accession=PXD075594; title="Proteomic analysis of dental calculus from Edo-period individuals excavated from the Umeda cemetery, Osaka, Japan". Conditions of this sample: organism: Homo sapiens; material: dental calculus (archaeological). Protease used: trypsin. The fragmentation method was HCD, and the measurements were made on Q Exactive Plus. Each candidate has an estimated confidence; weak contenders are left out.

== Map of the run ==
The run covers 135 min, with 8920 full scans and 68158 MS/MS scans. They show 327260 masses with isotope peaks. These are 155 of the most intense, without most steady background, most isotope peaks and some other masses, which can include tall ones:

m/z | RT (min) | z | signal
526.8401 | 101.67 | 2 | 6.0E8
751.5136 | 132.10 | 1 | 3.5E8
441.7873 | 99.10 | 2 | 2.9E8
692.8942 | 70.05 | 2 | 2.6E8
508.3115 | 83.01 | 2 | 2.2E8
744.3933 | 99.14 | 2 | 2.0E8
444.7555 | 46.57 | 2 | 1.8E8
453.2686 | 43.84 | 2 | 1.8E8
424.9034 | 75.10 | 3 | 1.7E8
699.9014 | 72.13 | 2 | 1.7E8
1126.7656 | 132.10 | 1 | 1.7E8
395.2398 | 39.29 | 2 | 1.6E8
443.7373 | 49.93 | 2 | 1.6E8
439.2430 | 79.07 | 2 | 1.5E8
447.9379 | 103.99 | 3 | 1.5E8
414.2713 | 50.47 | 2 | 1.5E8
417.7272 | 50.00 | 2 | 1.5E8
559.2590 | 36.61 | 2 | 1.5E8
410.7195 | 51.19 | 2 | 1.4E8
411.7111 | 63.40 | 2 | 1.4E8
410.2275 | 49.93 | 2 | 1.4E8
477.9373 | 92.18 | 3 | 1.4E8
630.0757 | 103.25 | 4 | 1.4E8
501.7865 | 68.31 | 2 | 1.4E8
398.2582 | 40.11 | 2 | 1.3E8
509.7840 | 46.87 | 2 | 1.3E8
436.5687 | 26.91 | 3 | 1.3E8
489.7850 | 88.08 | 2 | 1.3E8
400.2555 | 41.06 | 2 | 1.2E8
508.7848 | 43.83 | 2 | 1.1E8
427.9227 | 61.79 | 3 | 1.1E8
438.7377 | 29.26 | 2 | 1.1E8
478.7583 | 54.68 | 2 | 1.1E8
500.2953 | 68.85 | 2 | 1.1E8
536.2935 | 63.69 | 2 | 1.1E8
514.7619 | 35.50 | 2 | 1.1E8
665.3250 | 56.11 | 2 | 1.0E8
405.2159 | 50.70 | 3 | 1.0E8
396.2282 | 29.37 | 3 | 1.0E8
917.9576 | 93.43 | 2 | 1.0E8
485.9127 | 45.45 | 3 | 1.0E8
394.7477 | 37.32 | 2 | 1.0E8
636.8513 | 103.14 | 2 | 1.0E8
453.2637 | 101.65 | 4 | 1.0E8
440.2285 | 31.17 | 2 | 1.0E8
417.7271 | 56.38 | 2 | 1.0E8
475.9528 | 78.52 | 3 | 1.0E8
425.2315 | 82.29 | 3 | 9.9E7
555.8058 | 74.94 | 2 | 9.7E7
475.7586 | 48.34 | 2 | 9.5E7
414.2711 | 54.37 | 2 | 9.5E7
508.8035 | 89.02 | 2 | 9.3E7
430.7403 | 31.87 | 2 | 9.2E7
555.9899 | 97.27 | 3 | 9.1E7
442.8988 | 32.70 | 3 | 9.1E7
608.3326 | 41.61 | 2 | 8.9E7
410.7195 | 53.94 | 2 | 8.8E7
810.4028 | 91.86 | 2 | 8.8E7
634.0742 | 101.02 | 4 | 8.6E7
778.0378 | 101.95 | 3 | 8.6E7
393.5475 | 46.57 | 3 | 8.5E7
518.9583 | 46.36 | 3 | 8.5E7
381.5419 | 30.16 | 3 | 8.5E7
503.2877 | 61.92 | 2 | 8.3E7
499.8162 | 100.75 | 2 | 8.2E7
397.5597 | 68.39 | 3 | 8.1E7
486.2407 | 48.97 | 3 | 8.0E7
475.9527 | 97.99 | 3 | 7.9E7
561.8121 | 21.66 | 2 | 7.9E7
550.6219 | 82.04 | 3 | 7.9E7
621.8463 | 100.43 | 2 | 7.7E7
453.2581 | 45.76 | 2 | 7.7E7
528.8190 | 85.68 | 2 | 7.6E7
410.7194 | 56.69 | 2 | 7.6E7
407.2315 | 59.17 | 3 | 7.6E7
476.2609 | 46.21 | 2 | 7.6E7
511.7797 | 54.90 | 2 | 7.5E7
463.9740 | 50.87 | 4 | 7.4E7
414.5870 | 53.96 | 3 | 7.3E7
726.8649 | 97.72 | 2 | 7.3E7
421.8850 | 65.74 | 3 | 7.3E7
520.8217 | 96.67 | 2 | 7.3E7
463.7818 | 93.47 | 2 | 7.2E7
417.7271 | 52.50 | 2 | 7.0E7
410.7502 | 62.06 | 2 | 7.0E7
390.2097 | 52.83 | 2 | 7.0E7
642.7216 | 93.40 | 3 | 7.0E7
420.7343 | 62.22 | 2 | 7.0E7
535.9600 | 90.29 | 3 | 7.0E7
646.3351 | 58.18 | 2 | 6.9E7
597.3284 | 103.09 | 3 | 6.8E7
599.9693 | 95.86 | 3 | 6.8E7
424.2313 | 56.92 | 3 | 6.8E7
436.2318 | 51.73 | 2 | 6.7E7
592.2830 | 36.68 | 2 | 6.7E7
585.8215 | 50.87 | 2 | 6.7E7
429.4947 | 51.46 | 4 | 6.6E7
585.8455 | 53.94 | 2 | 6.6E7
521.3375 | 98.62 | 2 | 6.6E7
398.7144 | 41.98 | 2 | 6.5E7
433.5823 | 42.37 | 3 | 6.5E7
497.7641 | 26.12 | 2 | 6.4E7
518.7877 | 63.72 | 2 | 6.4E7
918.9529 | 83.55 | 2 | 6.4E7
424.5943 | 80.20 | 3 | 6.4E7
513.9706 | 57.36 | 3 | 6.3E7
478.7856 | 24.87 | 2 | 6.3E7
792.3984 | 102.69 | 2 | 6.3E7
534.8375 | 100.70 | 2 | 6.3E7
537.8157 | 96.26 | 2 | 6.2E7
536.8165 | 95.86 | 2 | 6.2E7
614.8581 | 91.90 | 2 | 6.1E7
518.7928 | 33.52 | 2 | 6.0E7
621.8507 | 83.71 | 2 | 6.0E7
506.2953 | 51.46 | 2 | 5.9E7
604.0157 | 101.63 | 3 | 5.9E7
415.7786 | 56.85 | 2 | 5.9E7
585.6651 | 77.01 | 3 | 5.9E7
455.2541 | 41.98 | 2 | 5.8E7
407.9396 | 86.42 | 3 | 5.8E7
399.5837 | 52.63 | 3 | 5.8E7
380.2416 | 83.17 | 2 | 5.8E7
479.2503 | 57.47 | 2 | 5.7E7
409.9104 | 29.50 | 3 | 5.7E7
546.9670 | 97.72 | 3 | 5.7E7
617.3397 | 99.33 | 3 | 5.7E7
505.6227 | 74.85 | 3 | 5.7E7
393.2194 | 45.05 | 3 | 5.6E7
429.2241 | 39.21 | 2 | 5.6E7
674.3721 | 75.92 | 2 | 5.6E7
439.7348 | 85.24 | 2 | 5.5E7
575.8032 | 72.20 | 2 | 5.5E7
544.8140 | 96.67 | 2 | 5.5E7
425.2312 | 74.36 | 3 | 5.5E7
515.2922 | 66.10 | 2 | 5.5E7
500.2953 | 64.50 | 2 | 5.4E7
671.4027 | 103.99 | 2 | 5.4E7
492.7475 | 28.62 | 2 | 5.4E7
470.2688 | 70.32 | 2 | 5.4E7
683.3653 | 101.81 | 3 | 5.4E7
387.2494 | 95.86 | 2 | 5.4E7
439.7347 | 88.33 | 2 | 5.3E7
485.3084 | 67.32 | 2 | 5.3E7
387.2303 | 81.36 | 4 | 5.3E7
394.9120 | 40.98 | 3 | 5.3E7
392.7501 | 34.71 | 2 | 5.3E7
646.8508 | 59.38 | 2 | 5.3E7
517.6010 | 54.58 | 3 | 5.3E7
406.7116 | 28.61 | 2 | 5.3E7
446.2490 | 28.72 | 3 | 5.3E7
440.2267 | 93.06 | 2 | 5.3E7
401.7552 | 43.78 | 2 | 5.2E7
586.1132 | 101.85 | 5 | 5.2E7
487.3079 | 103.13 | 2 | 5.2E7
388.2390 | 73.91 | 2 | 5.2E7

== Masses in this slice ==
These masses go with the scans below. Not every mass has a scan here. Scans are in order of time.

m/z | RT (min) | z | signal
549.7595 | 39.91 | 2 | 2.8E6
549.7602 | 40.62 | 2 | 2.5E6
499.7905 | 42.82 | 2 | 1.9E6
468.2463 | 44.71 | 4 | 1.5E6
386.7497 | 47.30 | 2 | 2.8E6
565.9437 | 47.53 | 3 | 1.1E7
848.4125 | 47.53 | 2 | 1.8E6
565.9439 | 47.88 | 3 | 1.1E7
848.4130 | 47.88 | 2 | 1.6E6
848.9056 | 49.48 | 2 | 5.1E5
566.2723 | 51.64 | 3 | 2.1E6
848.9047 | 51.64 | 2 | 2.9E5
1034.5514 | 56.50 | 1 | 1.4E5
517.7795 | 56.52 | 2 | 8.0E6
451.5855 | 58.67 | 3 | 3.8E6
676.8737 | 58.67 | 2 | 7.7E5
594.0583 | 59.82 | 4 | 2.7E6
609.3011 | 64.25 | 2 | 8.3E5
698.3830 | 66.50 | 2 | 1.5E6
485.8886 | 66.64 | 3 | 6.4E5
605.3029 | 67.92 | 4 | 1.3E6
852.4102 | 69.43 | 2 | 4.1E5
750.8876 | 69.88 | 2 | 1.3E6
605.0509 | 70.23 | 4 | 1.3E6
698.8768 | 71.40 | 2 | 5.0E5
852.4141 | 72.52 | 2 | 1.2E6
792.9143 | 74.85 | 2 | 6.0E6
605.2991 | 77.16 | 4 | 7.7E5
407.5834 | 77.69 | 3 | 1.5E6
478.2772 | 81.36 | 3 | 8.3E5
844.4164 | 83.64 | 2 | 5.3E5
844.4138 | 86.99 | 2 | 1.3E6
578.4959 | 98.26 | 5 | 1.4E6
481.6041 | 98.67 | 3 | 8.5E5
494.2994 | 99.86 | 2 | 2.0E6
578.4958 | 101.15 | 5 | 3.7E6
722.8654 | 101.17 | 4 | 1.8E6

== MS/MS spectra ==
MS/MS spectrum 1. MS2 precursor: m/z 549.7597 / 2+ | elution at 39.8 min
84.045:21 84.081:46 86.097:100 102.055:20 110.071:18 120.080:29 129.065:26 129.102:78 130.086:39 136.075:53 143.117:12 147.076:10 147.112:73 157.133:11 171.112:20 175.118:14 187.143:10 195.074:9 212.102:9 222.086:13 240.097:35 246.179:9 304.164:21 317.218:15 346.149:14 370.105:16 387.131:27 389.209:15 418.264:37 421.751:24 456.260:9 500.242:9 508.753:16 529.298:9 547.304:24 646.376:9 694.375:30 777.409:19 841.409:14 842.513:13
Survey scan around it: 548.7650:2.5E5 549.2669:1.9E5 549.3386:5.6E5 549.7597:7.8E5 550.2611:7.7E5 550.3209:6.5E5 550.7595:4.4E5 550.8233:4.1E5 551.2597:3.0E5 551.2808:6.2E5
Fragment annotation: immonium E-H2O at 84.05, immonium K-NH3 at 84.08, immonium L/I at 86.10, a1 at 102.06, immonium F at 120.08, y1-H2O at 129.10, y1-NH3 at 130.09, int(GI-CO) at 143.12, y1 at 147.11, int(GI) at 171.11, b2-H2O at 240.10, y3 at 317.22, b3-H2O at 387.13, y4 at 418.26, y5-H2O at 529.30, y5 at 547.30, y6 at 694.38, y7-CH4SO at 777.41, y7 at 841.41
Peptide candidates:
1. EQM[Oxidation]FETGIK (confident)

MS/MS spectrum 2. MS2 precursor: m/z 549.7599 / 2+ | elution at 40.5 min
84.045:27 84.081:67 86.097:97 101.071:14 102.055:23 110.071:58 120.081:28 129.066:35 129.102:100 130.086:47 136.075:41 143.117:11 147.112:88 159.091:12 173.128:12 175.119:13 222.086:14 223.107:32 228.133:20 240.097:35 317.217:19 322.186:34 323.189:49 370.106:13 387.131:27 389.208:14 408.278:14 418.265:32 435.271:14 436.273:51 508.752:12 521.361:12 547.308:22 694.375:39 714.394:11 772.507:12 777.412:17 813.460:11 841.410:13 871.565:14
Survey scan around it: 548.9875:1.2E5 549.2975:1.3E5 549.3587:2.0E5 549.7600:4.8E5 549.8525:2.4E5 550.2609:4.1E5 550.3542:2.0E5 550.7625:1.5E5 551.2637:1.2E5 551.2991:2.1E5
Same precursor as scan 1. Shared peaks include that scan's y1, y3, y4, y5, y6 and y7.
Fragment annotation: immonium E-H2O at 84.05, immonium K-NH3 at 84.08, immonium L/I at 86.10, immonium Q at 101.07, a1 at 102.06, immonium F at 120.08, y1-H2O at 129.10, y1-NH3 at 130.09, y1 at 147.11, b2-H2O at 240.10, y3 at 317.22, b3-H2O at 387.13, y4 at 418.27, y5 at 547.31, y6 at 694.38, y7-CH4SO at 777.41, y7 at 841.41
Peptide candidates:
1. EQM[Oxidation]FETGIK (confident)

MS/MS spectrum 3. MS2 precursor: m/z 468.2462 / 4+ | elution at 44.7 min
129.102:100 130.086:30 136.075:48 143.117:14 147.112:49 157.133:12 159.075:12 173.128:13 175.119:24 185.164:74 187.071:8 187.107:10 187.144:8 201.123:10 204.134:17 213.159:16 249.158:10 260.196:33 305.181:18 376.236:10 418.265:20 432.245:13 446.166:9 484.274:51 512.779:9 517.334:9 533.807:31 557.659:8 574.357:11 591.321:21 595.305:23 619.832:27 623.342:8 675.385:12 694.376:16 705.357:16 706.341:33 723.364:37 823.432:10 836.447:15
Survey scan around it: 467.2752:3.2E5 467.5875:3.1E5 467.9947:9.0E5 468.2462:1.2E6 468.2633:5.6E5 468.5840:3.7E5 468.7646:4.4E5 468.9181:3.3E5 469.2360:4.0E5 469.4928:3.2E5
Fragment annotation: y1 at 175.12, y6^2 at 376.24, y7-NH3^2 at 432.25, y8^2 at 484.27, y9^2 at 533.81, y10^2 at 591.32, y11^2 at 619.83
Peptide candidates:
1. SKGEAGTGDVSEAVRHLR via the M+1 peak (probable)

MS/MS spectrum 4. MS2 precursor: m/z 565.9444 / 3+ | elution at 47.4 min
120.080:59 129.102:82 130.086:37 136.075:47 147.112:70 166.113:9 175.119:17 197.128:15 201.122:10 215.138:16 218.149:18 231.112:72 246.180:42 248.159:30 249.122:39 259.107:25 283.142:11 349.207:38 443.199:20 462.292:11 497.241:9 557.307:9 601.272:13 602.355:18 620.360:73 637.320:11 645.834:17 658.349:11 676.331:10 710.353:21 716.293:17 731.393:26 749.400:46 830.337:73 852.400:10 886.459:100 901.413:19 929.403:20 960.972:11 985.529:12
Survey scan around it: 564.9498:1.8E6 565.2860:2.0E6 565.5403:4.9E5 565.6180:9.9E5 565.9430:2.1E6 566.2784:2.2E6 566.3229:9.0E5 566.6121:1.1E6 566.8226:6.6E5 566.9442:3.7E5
Fragment annotation: immonium F at 120.08, y1-H2O at 129.10, y1-NH3 at 130.09, y1 at 147.11, int(TL-H2O) at 197.13, int(TL) at 215.14, y2 at 248.16, a2 at 249.12, b2-H2O at 259.11, y3 at 349.21, int(GRDN) at 443.20, y4 at 462.29, b5-H2O at 601.27, y6 at 620.36, y12-NH3^2 at 637.32, y12^2 at 645.83, y13^2 at 710.35, b6-H2O at 716.29, y7-H2O at 731.39, y7 at 749.40, b7-H2O at 830.34, b8-H2O at 929.40
Peptide candidates:
1. EFEGRDNVEGTLTTK (confident)

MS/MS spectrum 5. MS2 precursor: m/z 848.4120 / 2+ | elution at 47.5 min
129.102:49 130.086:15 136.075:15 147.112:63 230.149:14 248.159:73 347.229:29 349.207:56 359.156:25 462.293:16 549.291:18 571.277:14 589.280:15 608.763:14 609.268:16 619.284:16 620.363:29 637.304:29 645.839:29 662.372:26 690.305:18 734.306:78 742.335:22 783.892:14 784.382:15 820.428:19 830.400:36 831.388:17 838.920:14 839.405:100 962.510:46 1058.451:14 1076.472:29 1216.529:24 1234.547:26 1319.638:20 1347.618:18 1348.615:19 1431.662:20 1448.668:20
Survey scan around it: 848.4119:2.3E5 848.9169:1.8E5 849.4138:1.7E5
Same neutral mass as scan 4, at another charge and at about the same time. Recurring here: that scan's y1, y2, y3, y4, y6 and y12^2.
Fragment annotation: y1-H2O at 129.10, y1-NH3 at 130.09, y1 at 147.11, y2-H2O at 230.15, y2 at 248.16, y3 at 349.21, y4 at 462.29, b11-H2O^2 at 608.76, b11-NH3^2 at 609.27, b5 at 619.28, y6 at 620.36, y12^2 at 645.84, b6 at 734.31, y14^2 at 783.89, precursor-H2O^2 at 839.41, y9 at 962.51, b9-H2O at 1058.45, b9 at 1076.47, b11-H2O at 1216.53, b11 at 1234.55, b12 at 1347.62, b12 isotope at 1348.62, b13-NH3 at 1431.66, b13 at 1448.67
Peptide candidates:
1. EFEGRDNVEGTLTTK (confident)

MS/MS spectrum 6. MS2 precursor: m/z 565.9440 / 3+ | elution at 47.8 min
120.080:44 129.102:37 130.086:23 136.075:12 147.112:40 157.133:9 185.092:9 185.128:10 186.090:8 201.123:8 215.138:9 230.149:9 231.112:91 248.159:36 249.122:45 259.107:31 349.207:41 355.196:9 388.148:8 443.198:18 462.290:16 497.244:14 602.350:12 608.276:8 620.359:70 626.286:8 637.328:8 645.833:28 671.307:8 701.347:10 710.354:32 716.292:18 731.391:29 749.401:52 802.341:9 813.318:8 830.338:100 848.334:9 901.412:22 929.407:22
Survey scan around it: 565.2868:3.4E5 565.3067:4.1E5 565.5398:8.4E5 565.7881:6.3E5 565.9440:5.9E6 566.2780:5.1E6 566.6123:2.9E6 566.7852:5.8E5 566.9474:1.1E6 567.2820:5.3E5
Same neutral mass as scan 5, at another charge and at about the same time. Shared peaks include that scan's y1, y2, y3, y4, y6 and y12^2.
Fragment annotation: immonium F at 120.08, y1-H2O at 129.10, y1-NH3 at 130.09, y1 at 147.11, int(TL) at 215.14, y2-H2O at 230.15, y2 at 248.16, a2 at 249.12, b2-H2O at 259.11, y3 at 349.21, b3-H2O at 388.15, int(GRDN) at 443.20, y4 at 462.29, y6-H2O at 602.35, y6 at 620.36, y12^2 at 645.83, y13-H2O^2 at 701.35, y13^2 at 710.35, b6-H2O at 716.29, y7-H2O at 731.39, y7 at 749.40, b7-H2O at 830.34, b8-H2O at 929.41
Peptide candidates:
1. EFEGRDNVEGTLTTK (confident)

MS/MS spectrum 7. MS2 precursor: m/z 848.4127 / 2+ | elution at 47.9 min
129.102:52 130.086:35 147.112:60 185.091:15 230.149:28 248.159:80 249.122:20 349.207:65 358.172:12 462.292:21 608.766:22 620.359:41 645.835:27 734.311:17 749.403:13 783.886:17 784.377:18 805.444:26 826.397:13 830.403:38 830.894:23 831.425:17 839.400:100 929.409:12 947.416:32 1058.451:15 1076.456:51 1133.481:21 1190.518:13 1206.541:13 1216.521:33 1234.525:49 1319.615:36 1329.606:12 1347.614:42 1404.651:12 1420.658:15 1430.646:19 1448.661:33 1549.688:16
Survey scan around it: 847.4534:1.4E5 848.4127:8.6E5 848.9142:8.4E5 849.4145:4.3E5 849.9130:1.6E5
The same neutral mass as scan 4, in a different charge state and at about the same time. Recurring here: that scan's y1, y2, y3, y4, y6, y7 and y12^2.
Fragment annotation: y1-H2O at 129.10, y1-NH3 at 130.09, y1 at 147.11, y2-H2O at 230.15, y2 at 248.16, a2 at 249.12, y3 at 349.21, y4 at 462.29, b11-H2O^2 at 608.77, y6 at 620.36, y12^2 at 645.84, b6 at 734.31, y7 at 749.40, y14^2 at 783.89, precursor-H2O^2 at 839.40, b8-H2O at 929.41, b8 at 947.42, b9-H2O at 1058.45, b9 at 1076.46, b10 at 1133.48, a11 at 1206.54, b11-H2O at 1216.52, b11 at 1234.53, a12 at 1319.62, b12-H2O at 1329.61, b12 at 1347.61, a13 at 1420.66, b13-H2O at 1430.65, b13 at 1448.66, b14 at 1549.69
Peptide candidates:
1. EFEGRDNVEGTLTTK (confident)

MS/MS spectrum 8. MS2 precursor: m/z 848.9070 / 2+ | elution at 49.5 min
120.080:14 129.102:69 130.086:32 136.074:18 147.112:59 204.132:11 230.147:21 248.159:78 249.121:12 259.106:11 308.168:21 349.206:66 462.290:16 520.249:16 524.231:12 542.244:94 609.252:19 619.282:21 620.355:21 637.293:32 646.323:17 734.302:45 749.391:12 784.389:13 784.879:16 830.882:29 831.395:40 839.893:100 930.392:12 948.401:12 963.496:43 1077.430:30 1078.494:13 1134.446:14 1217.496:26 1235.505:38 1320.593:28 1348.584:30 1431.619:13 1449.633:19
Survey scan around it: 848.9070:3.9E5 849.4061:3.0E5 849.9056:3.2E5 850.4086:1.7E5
Relative to scan 4, the neutral mass is about 0.99 Da heavier. Shared peaks include that scan's y1, y2, y3, y4, y6 and y7. Moved by the same mass, divided by the ion's charge: scan 4's y12^2 to 646.32.
Fragment annotation: immonium F at 120.08, y1-H2O at 129.10, y1-NH3 at 130.09, y1 at 147.11, y2-H2O at 230.15, y2 at 248.16, a2 at 249.12, b2-H2O at 259.11, y3 at 349.21, y4 at 462.29, b11-H2O^2 at 609.25, b5 at 619.28, y6 at 620.36, y12^2 at 646.32, b6 at 734.30, y7 at 749.39, y14^2 at 784.39, precursor-H2O^2 at 839.89, b8-H2O at 930.39, b8 at 948.40, y9 at 963.50, b9 at 1077.43, b10 at 1134.45, b11-H2O at 1217.50, b11 at 1235.51, a12 at 1320.59, b12 at 1348.58, b13-H2O at 1431.62, b13 at 1449.63
Peptide candidates:
1. EFEGRDN[Deamidated]VEGTLTTK (likely)

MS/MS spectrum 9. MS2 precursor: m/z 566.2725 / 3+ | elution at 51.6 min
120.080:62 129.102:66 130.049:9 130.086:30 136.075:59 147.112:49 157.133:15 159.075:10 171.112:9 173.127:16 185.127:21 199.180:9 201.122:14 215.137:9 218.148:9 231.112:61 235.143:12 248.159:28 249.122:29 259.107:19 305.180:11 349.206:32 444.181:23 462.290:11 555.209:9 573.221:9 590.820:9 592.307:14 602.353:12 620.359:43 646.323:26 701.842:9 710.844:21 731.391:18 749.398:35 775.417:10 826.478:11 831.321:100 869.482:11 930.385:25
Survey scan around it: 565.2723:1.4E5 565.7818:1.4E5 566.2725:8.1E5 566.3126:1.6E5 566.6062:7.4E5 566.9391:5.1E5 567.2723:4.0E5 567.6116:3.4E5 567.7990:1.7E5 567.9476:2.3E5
Compared with scan 4, the neutral mass is about 0.98 Da heavier. Shared peaks include scan 4's y1, y2, y3, y4, y6 and y7. Moved by the same mass, divided by the ion's charge: scan 4's y12^2 to 646.32, y13^2 to 710.84.
Fragment annotation: immonium F at 120.08, y1-H2O at 129.10, y1-NH3 at 130.09, y1 at 147.11, int(GT) at 159.08, int(TL) at 215.14, y2 at 248.16, a2 at 249.12, b2-H2O at 259.11, y3 at 349.21, int(GRDN[Deamidated]) at 444.18, y4 at 462.29, y6-H2O at 602.35, y6 at 620.36, y12^2 at 646.32, y13-H2O^2 at 701.84, y13^2 at 710.84, y7-H2O at 731.39, y7 at 749.40, b7-H2O at 831.32, b8-H2O at 930.39
Peptide candidates:
1. EFEGRDN[Deamidated]VEGTLTTK (probable)

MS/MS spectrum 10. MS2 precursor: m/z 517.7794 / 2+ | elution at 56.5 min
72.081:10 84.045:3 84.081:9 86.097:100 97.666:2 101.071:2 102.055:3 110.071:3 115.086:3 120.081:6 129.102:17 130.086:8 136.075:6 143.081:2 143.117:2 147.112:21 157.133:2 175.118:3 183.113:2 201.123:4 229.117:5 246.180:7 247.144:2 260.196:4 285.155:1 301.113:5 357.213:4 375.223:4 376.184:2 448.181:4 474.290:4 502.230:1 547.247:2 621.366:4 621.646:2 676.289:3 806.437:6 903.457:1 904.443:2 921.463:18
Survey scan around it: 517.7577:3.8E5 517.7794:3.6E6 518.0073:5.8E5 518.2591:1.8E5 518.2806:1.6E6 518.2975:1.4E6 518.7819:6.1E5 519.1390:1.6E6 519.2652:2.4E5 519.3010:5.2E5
Fragment annotation: immonium V at 72.08, immonium E-H2O at 84.05, immonium K-NH3 at 84.08, immonium L/I at 86.10, immonium Q at 101.07, immonium E at 102.06, immonium F at 120.08, y1-H2O at 129.10, y1-NH3 at 130.09, y1 at 147.11, a2 at 201.12, b2 at 229.12, y2 at 246.18, int(FV) at 247.14, int(DGQ) at 301.11, y3-H2O at 357.21, y3 at 375.22, int(FVE) at 376.18, int(DGQF) at 448.18, y4 at 474.29, y7 at 806.44, y8-H2O at 903.46, y8-NH3 at 904.44, y8 at 921.46
Peptide candidates:
1. IDGQFVEVK (confident)

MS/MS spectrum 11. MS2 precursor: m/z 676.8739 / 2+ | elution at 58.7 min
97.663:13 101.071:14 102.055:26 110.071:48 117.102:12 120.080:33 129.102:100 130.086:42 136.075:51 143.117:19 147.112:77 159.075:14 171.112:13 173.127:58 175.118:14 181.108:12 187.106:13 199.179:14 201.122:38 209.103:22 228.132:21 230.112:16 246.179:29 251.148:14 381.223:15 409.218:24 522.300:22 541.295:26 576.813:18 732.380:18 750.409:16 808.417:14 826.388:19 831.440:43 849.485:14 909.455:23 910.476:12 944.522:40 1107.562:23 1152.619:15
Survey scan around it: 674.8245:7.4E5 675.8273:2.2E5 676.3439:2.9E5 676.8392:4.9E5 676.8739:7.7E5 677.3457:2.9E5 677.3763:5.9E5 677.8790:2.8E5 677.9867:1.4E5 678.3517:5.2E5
Fragment annotation: immonium E at 102.06, immonium H at 110.07, y1-H2O at 129.10, y1-NH3 at 130.09, int(VA-CO) at 143.12, y1 at 147.11, int(VA) at 171.11, a2 at 173.13, int(AH-CO) at 181.11, b2 at 201.12, int(AH) at 209.10, y2 at 246.18, int(HL) at 251.15, a4 at 381.22, b4 at 409.22, b5 at 522.30, y9^2 at 541.30, y10^2 at 576.81, y6 at 732.38, b7 at 750.41, y7 at 831.44, b8 at 849.49, y8 at 944.52, b10 at 1107.56, y10 at 1152.62
Peptide candidates:
1. TVAHLVEVEEVK (confident)

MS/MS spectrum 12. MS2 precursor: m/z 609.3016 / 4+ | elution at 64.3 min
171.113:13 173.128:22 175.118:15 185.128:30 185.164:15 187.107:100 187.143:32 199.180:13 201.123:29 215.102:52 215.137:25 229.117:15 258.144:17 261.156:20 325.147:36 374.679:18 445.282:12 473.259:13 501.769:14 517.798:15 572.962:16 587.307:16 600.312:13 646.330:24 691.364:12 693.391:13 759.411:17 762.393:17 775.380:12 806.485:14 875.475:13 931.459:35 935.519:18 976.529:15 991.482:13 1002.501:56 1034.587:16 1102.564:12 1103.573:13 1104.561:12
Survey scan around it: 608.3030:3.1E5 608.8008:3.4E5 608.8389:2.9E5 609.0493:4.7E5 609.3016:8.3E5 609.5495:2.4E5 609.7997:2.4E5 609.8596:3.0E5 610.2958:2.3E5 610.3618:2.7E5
Fragment annotation: y2-H2O at 258.14, b5^2 at 325.15, b6^2 at 374.68, y7 at 691.36, y8 at 762.39, y9 at 875.48, y10 at 976.53
Peptide candidates:
1. HM[Oxidation]HVQVIDDTAGHTLAAASSVEK via the M+1 peak (probable)

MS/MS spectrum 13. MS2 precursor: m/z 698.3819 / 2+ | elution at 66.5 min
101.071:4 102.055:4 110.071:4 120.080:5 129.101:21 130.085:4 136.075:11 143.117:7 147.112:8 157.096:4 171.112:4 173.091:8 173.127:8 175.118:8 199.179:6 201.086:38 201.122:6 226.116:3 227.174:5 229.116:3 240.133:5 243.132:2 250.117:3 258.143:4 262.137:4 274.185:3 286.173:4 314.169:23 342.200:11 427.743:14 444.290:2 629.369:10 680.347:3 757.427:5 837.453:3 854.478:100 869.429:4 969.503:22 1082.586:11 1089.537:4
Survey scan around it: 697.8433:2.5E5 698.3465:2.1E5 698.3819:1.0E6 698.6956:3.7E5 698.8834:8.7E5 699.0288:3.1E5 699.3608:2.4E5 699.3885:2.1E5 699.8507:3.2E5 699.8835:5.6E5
Fragment annotation: immonium Q at 101.07, immonium E at 102.06, int(AV-CO) at 143.12, int(AV) at 171.11, a2 at 173.09, y1 at 175.12, int(IL-CO) at 199.18, b2 at 201.09, int(LD-CO) at 201.12, int(PQ) at 226.12, int(IL) at 227.17, int(LD) at 229.12, int(EI) at 243.13, y2 at 274.19, a3 at 286.17, b3 at 314.17, int(ILD) at 342.20, y8^2 at 427.74, y4 at 444.29, y6 at 629.37, y7 at 757.43, y8-NH3 at 837.45, y8 at 854.48, y9 at 969.50, y10 at 1082.59
Peptide candidates:
1. AEILDPQGQAVVR (confident)

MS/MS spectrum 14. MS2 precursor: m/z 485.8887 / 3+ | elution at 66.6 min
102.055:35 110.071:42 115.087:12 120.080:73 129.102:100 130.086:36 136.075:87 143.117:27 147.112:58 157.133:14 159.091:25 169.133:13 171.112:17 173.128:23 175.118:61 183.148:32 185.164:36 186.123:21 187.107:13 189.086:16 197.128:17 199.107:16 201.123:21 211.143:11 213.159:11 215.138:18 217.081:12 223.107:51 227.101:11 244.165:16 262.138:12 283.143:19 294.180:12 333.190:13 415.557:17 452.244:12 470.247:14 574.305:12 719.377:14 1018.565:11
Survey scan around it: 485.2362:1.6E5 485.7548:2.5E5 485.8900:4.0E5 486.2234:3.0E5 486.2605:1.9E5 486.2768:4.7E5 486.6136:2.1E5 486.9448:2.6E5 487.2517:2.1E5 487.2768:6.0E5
Fragment annotation: immonium E at 102.06, immonium H at 110.07, y1-H2O at 129.10, y1-NH3 at 130.09, y1 at 147.11, immonium W at 159.09, a2 at 183.15, b2 at 211.14, y2 at 333.19, y3-H2O at 452.24, y3 at 470.25
Peptide candidates:
1. PLSEDEWEHWK (possible)

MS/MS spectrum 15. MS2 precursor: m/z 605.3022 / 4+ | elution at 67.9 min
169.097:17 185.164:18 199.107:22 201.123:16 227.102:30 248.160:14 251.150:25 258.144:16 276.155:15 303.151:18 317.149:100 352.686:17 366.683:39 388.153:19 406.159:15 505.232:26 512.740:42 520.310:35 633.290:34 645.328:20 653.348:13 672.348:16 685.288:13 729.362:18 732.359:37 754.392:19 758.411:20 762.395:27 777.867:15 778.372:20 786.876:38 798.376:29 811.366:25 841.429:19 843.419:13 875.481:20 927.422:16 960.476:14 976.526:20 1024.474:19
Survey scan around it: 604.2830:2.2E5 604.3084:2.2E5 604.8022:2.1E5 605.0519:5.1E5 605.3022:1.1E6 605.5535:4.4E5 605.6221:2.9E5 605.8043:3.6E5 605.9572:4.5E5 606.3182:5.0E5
Fragment annotation: y2-H2O at 258.14, y2 at 276.16, b5^2 at 317.15, b6^2 at 366.68, b3-H2O at 388.15, b4 at 505.23, b5 at 633.29, y15^2 at 729.36, b6 at 732.36, y8 at 762.40, y16-H2O^2 at 777.87, y16-H2O^2 isotope at 778.37, y16^2 at 786.88, y17^2 at 843.42, y9 at 875.48, b8 at 960.48, y10 at 976.53
Peptide candidates:
1. HMHVQVIDDTAGHTLAAASSVEK via the M+1 peak (probable)

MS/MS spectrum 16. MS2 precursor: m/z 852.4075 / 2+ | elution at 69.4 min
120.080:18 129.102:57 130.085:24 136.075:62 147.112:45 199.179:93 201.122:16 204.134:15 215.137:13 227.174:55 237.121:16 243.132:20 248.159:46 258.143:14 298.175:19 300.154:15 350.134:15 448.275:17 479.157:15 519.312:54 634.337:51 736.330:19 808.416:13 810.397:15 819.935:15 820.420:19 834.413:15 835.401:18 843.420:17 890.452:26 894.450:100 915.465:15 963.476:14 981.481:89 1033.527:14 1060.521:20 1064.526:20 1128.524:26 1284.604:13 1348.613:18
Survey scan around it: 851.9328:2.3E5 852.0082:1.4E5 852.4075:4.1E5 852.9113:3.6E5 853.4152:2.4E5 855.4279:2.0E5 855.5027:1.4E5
Fragment annotation: y1-H2O at 129.10, y1-NH3 at 130.09, immonium Y at 136.08, y1 at 147.11, a2 at 199.18, int(TV) at 201.12, int(LE-CO) at 215.14, b2 at 227.17, int(LE) at 243.13, y2 at 248.16, int(LEG) at 300.15, int(EGY) at 350.13, y4 at 448.28, y5 at 519.31, y6 at 634.34, b8-CH4SO at 843.42, y8 at 894.45, y9-H2O at 963.48, y9 at 981.48, y10-CH4SO at 1064.53, y10 at 1128.52, y12-CH4SO at 1284.60, y12 at 1348.61
Peptide candidates:
1. ILEGYM[Oxidation]SPYDATVTK (probable)

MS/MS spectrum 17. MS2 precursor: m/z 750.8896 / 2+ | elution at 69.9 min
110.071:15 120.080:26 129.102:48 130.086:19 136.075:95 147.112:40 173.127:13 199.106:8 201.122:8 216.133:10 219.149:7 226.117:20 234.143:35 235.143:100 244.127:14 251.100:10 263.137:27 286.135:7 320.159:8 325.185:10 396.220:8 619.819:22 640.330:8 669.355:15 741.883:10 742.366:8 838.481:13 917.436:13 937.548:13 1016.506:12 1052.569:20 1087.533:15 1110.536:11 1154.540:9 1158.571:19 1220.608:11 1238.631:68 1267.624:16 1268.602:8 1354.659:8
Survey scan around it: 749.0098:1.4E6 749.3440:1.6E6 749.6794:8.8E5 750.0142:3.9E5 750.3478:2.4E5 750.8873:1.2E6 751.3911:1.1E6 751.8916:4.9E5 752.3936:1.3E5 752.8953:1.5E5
Fragment annotation: y1-H2O at 129.10, y1-NH3 at 130.09, immonium Y at 136.08, y1 at 147.11, y2-NH3 at 201.12, a3 at 216.13, b3-H2O at 226.12, b3 at 244.13, b4-H2O at 325.19, b5-H2O at 396.22, y6 at 640.33, precursor-H2O^2 at 741.88, precursor-NH3^2 at 742.37, y8 at 917.44, y9 at 1016.51, y10 at 1087.53, y11 at 1158.57, b14 at 1354.66
Peptide candidates:
1. AATVAAVNYATSYAK (confident)

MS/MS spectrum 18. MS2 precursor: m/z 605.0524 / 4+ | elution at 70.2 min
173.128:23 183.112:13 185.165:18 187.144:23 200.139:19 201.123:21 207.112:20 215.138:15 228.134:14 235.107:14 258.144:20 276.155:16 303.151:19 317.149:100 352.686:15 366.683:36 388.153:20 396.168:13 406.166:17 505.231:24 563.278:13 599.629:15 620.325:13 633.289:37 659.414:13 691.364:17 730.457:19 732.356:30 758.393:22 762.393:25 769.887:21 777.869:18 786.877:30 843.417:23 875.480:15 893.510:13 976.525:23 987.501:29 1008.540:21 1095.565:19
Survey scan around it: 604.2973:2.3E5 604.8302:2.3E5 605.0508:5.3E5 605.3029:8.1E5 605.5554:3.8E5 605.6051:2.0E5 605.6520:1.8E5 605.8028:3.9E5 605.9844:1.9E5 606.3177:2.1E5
Fragment annotation: int(TL-CO) at 187.14, int(VQ-CO) at 200.14, int(TL) at 215.14, int(VQ) at 228.13, y2-H2O at 258.14, y2 at 276.16, b5^2 at 317.15, b6^2 at 366.68, b3-H2O at 388.15, b3 at 406.17, b4 at 505.23, y6 at 620.33, b5 at 633.29, y7 at 691.36, b6 at 732.36, y8 at 762.39, y16-H2O^2 at 777.87, y16^2 at 786.88, y17^2 at 843.42, y9 at 875.48, y10 at 976.53, y11-H2O at 1095.57
Peptide candidates:
1. HMHVQVIDDTAGHTLAAASSVEK (confident)

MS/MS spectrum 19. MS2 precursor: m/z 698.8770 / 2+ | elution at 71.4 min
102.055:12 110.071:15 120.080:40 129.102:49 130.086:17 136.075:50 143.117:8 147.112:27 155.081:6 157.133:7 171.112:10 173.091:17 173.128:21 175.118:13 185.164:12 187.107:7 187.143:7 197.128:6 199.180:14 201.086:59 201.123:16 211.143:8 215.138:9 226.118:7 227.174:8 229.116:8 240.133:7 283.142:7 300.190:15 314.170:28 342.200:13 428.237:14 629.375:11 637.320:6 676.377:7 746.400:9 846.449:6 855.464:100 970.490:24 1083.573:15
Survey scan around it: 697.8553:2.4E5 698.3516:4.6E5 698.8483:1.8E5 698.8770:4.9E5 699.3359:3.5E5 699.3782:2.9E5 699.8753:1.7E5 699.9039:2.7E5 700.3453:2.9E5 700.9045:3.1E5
Relative to scan 13, the neutral mass is about 0.99 Da heavier. The peaks in common include that scan's b2, b3, y1 and y6. Moved by the same mass, divided by the ion's charge: scan 13's y8 to 855.46, y8^2 to 428.24, y9 to 970.49, y10 to 1083.57.
Fragment annotation: immonium E at 102.06, a2 at 173.09, y1 at 175.12, b2 at 201.09, b3 at 314.17, int(ILD) at 342.20, y8^2 at 428.24, y6 at 629.38, y8 at 855.46, y9 at 970.49, y10 at 1083.57
Peptide candidates:
1. AEILDPQ[Deamidated]GQAVVR (probable)
2. AEILDPQGQ[Deamidated]AVVR (unlikely)

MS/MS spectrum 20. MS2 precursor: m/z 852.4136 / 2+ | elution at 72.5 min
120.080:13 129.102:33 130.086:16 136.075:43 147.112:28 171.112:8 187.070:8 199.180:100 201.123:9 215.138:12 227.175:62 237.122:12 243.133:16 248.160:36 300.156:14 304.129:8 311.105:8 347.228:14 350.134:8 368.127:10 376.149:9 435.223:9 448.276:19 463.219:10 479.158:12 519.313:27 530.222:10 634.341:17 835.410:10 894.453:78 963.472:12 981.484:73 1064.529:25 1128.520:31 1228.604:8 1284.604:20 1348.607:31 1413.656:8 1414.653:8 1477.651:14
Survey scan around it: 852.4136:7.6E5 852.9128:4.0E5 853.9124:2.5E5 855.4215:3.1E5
Same precursor as scan 16, but 3 min later. Recurring here: scan 16's y2, y4, y5, y6, y8, y9, y10 and y12.
Fragment annotation: y1-H2O at 129.10, y1-NH3 at 130.09, immonium Y at 136.08, y1 at 147.11, int(EG) at 187.07, a2 at 199.18, int(TV) at 201.12, int(LE-CO) at 215.14, b2 at 227.18, int(LE) at 243.13, y2 at 248.16, int(LEG) at 300.16, int(YM[Oxidation]) at 311.11, y3 at 347.23, int(EGY) at 350.13, int(GYM[Oxidation]) at 368.13, int(PYD) at 376.15, y4 at 448.28, int(LEGY) at 463.22, y5 at 519.31, y6 at 634.34, y8 at 894.45, y9-H2O at 963.47, y9 at 981.48, y10-CH4SO at 1064.53, y10 at 1128.52, y12-CH4SO at 1284.60, y12 at 1348.61, y13-CH4SO at 1413.66, y13-CH4SO isotope at 1414.65, y13 at 1477.65
Peptide candidates:
1. ILEGYM[Oxidation]SPYDATVTK (confident)

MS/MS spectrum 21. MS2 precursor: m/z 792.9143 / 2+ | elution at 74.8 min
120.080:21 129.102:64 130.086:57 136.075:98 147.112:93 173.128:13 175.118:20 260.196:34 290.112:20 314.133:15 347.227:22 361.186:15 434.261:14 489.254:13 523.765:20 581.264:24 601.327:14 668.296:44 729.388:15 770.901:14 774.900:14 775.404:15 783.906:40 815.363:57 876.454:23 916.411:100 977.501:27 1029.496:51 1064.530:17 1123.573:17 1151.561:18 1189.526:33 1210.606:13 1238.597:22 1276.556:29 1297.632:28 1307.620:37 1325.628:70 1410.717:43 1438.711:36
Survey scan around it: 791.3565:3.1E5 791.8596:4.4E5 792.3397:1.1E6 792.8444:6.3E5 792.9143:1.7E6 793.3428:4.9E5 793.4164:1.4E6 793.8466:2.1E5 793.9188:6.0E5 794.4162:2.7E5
Fragment annotation: immonium F at 120.08, y1-H2O at 129.10, y1-NH3 at 130.09, y1 at 147.11, y2 at 260.20, b3-H2O at 314.13, y3 at 347.23, y4 at 434.26, b8^2 at 489.25, b9-H2O^2 at 523.77, b5 at 601.33, b6 at 729.39, precursor-H2O^2 at 783.91, b7 at 876.45, b8 at 977.50, b9 at 1064.53, y10-NH3 at 1123.57, b10 at 1151.56, a11 at 1210.61, b11 at 1238.60, a12 at 1297.63, b12-H2O at 1307.62, b12 at 1325.63, a13 at 1410.72, b13 at 1438.71
Peptide candidates:
1. [Acetyl]-TTSIRQFTSSSSIK (confident)
Further peaks fit a co-eluting peptide: GSYSC[Carbamidomethyl]LTFSGYGER, 2+, precursor 792.34. Ions: y1 at 175.12, y5 at 581.26, y6 at 668.30, y7 at 815.36, y8 at 916.41, y9 at 1029.50, y10 at 1189.53, y11 at 1276.56

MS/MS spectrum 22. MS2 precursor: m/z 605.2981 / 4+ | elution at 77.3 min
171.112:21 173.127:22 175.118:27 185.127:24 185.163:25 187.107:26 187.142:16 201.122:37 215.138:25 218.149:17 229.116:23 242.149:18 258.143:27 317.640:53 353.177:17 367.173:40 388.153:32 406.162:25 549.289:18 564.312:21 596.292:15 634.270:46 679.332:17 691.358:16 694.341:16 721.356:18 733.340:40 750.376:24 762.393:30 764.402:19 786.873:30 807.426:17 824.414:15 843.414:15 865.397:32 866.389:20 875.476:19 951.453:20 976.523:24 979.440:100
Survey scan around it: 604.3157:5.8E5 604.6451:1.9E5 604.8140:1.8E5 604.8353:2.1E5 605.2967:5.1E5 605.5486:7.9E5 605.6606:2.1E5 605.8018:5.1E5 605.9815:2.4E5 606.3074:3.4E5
Against scan 18, this peptide measures about 0.98 Da heavier. Shared peaks include scan 18's b3, y7, y8, y9, y10, y16^2 and y17^2. Shifted by that mass, divided by the ion's charge: that scan's b5 to 634.27, b5^2 to 317.64, b6 to 733.34, b6^2 to 367.17.
Fragment annotation: y2-H2O at 258.14, b5^2 at 317.64, b6^2 at 367.17, b3-H2O at 388.15, b3 at 406.16, y5 at 549.29, b5 at 634.27, y7 at 691.36, b6 at 733.34, y8 at 762.39, y16^2 at 786.87, y17^2 at 843.41, y9 at 875.48, y10 at 976.52
Peptide candidates:
1. HMHVQ[Deamidated]VIDDTAGHTLAAASSVEK (probable)

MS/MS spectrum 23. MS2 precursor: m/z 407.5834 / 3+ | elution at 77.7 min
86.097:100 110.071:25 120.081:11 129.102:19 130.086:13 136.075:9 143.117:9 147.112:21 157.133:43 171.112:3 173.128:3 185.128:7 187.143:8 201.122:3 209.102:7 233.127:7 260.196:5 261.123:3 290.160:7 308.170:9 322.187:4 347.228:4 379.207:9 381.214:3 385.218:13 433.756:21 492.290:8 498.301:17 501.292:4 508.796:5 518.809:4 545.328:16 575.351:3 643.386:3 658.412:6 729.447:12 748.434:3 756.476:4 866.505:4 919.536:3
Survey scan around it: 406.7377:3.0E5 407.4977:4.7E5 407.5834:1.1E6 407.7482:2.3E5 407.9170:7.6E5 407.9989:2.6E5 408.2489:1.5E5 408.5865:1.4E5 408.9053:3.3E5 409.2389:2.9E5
Fragment annotation: immonium L/I at 86.10, immonium H at 110.07, y1-H2O at 129.10, y1-NH3 at 130.09, int(LG-CO) at 143.12, y1 at 147.11, a2 at 157.13, int(LG) at 171.11, int(SL-CO) at 173.13, b2 at 185.13, int(SL) at 201.12, int(HA) at 209.10, y2 at 260.20, int(GIH) at 308.17, int(IHA) at 322.19, y3 at 347.23, int(GIHA) at 379.21, y8^2 at 433.76, b5 at 492.29, y10^2 at 518.81, y5 at 545.33, y11^2 at 575.35, y6 at 658.41, y7 at 729.45, y8 at 866.51
Peptide candidates:
1. ALGIHALPTSLK (confident)
Further peaks fit a co-eluting peptide: RLDLLPYLDRKPK, 4+, precursor 407.50. Ions: b3 at 385.22, b4 at 498.30, y5 at 643.39, y7 at 919.54

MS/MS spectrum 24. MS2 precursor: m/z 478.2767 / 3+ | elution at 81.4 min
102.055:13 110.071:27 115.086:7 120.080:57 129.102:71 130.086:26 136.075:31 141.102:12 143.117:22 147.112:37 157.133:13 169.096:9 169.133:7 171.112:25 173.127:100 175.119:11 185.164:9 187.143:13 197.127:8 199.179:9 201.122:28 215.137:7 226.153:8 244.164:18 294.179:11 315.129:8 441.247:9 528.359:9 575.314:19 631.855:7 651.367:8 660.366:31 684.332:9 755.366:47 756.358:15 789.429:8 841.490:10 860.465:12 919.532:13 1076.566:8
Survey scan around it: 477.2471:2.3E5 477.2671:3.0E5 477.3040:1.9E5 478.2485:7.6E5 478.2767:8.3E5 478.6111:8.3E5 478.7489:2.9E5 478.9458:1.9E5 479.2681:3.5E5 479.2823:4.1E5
Fragment annotation: immonium E at 102.06, y1-H2O at 129.10, y1-NH3 at 130.09, immonium Y at 136.08, a2 at 143.12, y1 at 147.11, b2 at 171.11, y2-H2O at 226.15, y2 at 244.16, y4 at 528.36, y9^2 at 575.31, y10^2 at 631.86, y11-H2O^2 at 651.37, y11^2 at 660.37, y7 at 919.53
Peptide candidates:
1. LGLTEYLDRKPK (confident)

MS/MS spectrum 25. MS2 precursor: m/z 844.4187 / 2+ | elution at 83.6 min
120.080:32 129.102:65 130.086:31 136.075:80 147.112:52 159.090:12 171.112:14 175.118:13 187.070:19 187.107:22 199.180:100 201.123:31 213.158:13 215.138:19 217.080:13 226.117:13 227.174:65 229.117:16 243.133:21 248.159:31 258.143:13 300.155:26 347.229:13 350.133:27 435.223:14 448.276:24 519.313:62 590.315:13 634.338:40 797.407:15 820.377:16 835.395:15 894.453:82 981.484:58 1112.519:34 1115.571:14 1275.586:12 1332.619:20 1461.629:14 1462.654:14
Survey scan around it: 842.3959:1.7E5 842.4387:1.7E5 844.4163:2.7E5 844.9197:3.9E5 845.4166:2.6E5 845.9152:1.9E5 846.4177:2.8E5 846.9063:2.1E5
Relative to scan 16, the neutral mass is about 15.98 Da lighter. The peaks in common include scan 16's b2, y1, y2, y4, y5, y6, y8 and y9. Moved by the same mass: scan 16's y12 to 1332.62.
Fragment annotation: y1-H2O at 129.10, y1-NH3 at 130.09, immonium Y at 136.08, y1 at 147.11, int(EG) at 187.07, a2 at 199.18, int(TV) at 201.12, int(LE-CO) at 215.14, b2 at 227.17, int(LE) at 243.13, y2 at 248.16, int(LEG) at 300.16, y3 at 347.23, int(EGY) at 350.13, y4 at 448.28, y5 at 519.31, y6 at 634.34, y7 at 797.41, y8 at 894.45, y9 at 981.48, y10 at 1112.52, y11 at 1275.59, y12 at 1332.62
Peptide candidates:
1. ILEGYMSPYDATVTK (confident)

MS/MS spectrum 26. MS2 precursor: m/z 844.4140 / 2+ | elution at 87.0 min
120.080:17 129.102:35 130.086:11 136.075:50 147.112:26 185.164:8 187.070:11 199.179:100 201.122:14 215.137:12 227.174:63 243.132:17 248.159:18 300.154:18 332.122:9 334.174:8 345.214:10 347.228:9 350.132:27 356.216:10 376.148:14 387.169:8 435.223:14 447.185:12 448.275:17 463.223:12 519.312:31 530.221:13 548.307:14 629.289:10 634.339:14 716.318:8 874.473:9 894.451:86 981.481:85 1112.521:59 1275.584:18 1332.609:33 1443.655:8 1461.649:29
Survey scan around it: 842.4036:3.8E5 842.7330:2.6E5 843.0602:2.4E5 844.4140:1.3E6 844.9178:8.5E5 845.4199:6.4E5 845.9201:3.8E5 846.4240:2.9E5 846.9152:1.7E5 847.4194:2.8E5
The same precursor as scan 25, but 3 min later. The peaks in common include scan 25's y4, y5, y6, y8, y9, y10, y11 and y12.
Fragment annotation: y1-H2O at 129.10, y1-NH3 at 130.09, immonium Y at 136.08, y1 at 147.11, int(EG) at 187.07, a2 at 199.18, int(TV) at 201.12, int(LE-CO) at 215.14, b2 at 227.17, int(LE) at 243.13, y2 at 248.16, int(LEG) at 300.15, int(EGY-H2O) at 332.12, y3 at 347.23, int(EGY) at 350.13, b3 at 356.22, int(PYD) at 376.15, int(PYDA) at 447.19, y4 at 448.28, y5 at 519.31, y11-H2O^2 at 629.29, y6 at 634.34, y8 at 894.45, y9 at 981.48, y10 at 1112.52, y11 at 1275.58, y12 at 1332.61, y13 at 1461.65
Peptide candidates:
1. ILEGYMSPYDATVTK (confident)

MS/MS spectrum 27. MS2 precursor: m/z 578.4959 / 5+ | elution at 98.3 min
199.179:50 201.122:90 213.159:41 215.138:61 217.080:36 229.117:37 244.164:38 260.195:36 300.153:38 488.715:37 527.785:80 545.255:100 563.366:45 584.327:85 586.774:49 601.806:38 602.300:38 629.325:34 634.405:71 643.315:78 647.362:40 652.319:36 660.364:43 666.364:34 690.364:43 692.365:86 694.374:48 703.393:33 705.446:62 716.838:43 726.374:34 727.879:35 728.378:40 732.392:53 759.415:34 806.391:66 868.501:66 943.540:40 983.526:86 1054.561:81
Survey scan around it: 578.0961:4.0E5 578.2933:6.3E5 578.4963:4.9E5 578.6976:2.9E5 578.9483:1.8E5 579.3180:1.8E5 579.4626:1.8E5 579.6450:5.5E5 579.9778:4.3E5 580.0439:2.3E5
Fragment annotation: int(LT) at 215.14, int(DT) at 217.08, int(GEL) at 300.15, y9^2 at 527.79, b10^2 at 545.26, y4 at 563.37, y10^2 at 584.33, b11^2 at 601.81, y5 at 634.41, b12-H2O^2 at 643.32, b12^2 at 652.32, y12^2 at 692.37, y6 at 705.45, b13^2 at 716.84, y13^2 at 727.88, y13^2 isotope at 728.38, b7 at 806.39, y7 at 868.50, y8 at 983.53, y9 at 1054.56
Peptide candidates:
1. IPTYHGHPGELTEADTLADYAAFLRK via the M+2 peak (confident)

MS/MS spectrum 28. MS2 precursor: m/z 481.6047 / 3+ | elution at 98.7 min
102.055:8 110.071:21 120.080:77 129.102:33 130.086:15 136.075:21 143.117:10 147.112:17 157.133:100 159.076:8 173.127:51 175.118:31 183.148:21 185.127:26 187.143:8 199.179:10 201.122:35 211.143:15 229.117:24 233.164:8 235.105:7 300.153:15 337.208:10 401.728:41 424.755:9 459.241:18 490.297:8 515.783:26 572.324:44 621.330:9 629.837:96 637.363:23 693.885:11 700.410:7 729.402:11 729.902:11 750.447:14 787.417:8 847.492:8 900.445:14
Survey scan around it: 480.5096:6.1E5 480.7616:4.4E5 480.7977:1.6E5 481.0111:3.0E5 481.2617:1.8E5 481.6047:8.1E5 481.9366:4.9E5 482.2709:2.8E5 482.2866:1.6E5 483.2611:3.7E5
Fragment annotation: immonium E at 102.06, a2 at 157.13, int(AS) at 159.08, y1 at 175.12, b2 at 185.13, int(ID-CO) at 201.12, int(ID) at 229.12, b3 at 300.15, y6^2 at 337.21, y7^2 at 401.73, y8^2 at 459.24, y9^2 at 515.78, y10^2 at 572.32, y11-NH3^2 at 621.33, y11^2 at 629.84, y8-NH3 at 900.45
Peptide candidates:
1. AIDLIDEAASRLR (confident)

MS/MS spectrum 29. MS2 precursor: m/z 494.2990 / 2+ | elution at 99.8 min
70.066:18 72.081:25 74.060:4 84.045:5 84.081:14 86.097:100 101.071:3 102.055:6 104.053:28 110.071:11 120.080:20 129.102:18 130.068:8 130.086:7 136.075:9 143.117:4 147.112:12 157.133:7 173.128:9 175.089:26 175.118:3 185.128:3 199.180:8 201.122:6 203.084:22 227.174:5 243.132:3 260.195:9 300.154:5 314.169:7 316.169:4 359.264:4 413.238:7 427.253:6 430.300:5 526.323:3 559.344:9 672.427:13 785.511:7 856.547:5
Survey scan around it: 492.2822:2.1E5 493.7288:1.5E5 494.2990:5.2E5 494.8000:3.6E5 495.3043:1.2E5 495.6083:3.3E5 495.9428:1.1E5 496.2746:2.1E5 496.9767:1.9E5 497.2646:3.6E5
Fragment annotation: immonium V at 72.08, immonium E-H2O at 84.05, immonium K-NH3 at 84.08, immonium L/I at 86.10, immonium E at 102.06, immonium M at 104.05, y1-H2O at 129.10, y1-NH3 at 130.09, y1 at 147.11, int(AI-CO) at 157.13, a2 at 175.09, int(AI) at 185.13, int(II-CO) at 199.18, b2 at 203.08, int(II) at 227.17, int(IE) at 243.13, y2 at 260.20, int(EAV) at 300.15, int(IEA) at 314.17, b3 at 316.17, y3 at 359.26, int(IEAV) at 413.24, int(AIIE) at 427.25, y4 at 430.30, y5 at 559.34, y6 at 672.43, y7 at 785.51, y8 at 856.55
Peptide candidates:
1. MAIIEAVLK (confident)

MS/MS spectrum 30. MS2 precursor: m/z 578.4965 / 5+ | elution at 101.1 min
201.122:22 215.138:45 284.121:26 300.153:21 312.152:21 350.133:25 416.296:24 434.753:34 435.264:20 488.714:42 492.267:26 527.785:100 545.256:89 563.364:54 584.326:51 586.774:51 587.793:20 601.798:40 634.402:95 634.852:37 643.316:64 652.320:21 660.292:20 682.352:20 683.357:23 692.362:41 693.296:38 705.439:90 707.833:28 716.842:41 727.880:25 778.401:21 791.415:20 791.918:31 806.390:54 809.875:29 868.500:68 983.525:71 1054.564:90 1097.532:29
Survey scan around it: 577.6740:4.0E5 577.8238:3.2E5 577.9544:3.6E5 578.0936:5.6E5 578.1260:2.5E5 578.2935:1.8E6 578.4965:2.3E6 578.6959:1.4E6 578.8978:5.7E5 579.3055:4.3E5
Fragment annotation: int(LT) at 215.14, int(PGE) at 284.12, int(GEL) at 300.15, int(ADY) at 350.13, y3 at 416.30, y7^2 at 434.75, y8^2 at 492.27, y9^2 at 527.79, b10^2 at 545.26, y4 at 563.36, y10^2 at 584.33, b11^2 at 601.80, y5 at 634.40, y11^2 at 634.85, b12-H2O^2 at 643.32, b12^2 at 652.32, y12-H2O^2 at 683.36, y12^2 at 692.36, y6 at 705.44, b13-H2O^2 at 707.83, b13^2 at 716.84, y13^2 at 727.88, a7 at 778.40, b7 at 806.39, b15^2 at 809.88, y7 at 868.50, y8 at 983.53, y9 at 1054.56
Peptide candidates:
1. IPTYHGHPGELTEADTLADYAAFLRK via the M+2 peak (confident)

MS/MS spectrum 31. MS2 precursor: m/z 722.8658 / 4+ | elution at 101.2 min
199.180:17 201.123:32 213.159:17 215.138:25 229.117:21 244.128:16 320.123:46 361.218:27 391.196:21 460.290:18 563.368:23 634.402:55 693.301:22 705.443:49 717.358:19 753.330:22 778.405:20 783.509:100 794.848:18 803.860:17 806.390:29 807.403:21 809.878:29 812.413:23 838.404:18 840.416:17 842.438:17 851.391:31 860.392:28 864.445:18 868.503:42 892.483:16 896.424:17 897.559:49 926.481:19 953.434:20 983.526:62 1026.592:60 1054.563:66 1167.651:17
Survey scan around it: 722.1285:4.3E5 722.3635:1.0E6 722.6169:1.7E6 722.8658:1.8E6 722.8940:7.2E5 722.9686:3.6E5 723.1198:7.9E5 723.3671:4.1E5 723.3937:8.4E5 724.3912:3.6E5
Fragment annotation: y4 at 563.37, y5 at 634.40, y6 at 705.44, b7 at 806.39, b15^2 at 809.88, b16-H2O^2 at 851.39, b16^2 at 860.39, y7 at 868.50, y8 at 983.53, y9 at 1054.56, y10 at 1167.65
Peptide candidates:
1. IPTYHGHPGELTEADTLADYAAFLRK via the M+2 peak (probable)

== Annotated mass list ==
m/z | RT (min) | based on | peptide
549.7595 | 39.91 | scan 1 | EQM[Oxidation]FETGIK
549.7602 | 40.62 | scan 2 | EQM[Oxidation]FETGIK
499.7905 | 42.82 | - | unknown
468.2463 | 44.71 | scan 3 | SKGEAGTGDVSEAVRHLR via the M+1 peak
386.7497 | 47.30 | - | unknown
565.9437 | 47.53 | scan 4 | EFEGRDNVEGTLTTK
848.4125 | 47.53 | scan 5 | EFEGRDNVEGTLTTK
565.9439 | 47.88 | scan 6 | EFEGRDNVEGTLTTK
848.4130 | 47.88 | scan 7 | EFEGRDNVEGTLTTK
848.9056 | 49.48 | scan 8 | EFEGRDN[Deamidated]VEGTLTTK (uncertain)
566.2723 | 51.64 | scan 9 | EFEGRDN[Deamidated]VEGTLTTK
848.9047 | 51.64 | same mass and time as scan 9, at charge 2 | EFEGRDN[Deamidated]VEGTLTTK
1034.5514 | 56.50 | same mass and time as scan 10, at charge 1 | IDGQFVEVK
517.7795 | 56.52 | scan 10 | IDGQFVEVK
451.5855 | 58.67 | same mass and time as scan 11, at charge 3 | TVAHLVEVEEVK
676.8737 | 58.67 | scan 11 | TVAHLVEVEEVK
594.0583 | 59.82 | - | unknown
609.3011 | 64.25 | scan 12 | HM[Oxidation]HVQVIDDTAGHTLAAASSVEK via the M+1 peak
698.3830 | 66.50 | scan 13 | AEILDPQGQAVVR
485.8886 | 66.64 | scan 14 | PLSEDEWEHWK (uncertain)
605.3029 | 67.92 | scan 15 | HMHVQVIDDTAGHTLAAASSVEK via the M+1 peak
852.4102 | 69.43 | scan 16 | ILEGYM[Oxidation]SPYDATVTK
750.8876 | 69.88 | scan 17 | AATVAAVNYATSYAK
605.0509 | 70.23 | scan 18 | HMHVQVIDDTAGHTLAAASSVEK
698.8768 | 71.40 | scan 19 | AEILDPQ[Deamidated]GQAVVR (site uncertain)
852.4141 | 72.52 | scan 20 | ILEGYM[Oxidation]SPYDATVTK
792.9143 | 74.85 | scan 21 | [Acetyl]-TTSIRQFTSSSSIK
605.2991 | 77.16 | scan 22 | HMHVQ[Deamidated]VIDDTAGHTLAAASSVEK
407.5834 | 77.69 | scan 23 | ALGIHALPTSLK
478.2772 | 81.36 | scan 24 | LGLTEYLDRKPK
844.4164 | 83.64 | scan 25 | ILEGYMSPYDATVTK
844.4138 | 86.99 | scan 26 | ILEGYMSPYDATVTK
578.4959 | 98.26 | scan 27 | IPTYHGHPGELTEADTLADYAAFLRK via the M+2 peak
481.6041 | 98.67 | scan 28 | AIDLIDEAASRLR
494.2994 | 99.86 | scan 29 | MAIIEAVLK
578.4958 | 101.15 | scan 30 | IPTYHGHPGELTEADTLADYAAFLRK via the M+2 peak
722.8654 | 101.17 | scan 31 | IPTYHGHPGELTEADTLADYAAFLRK via the M+2 peak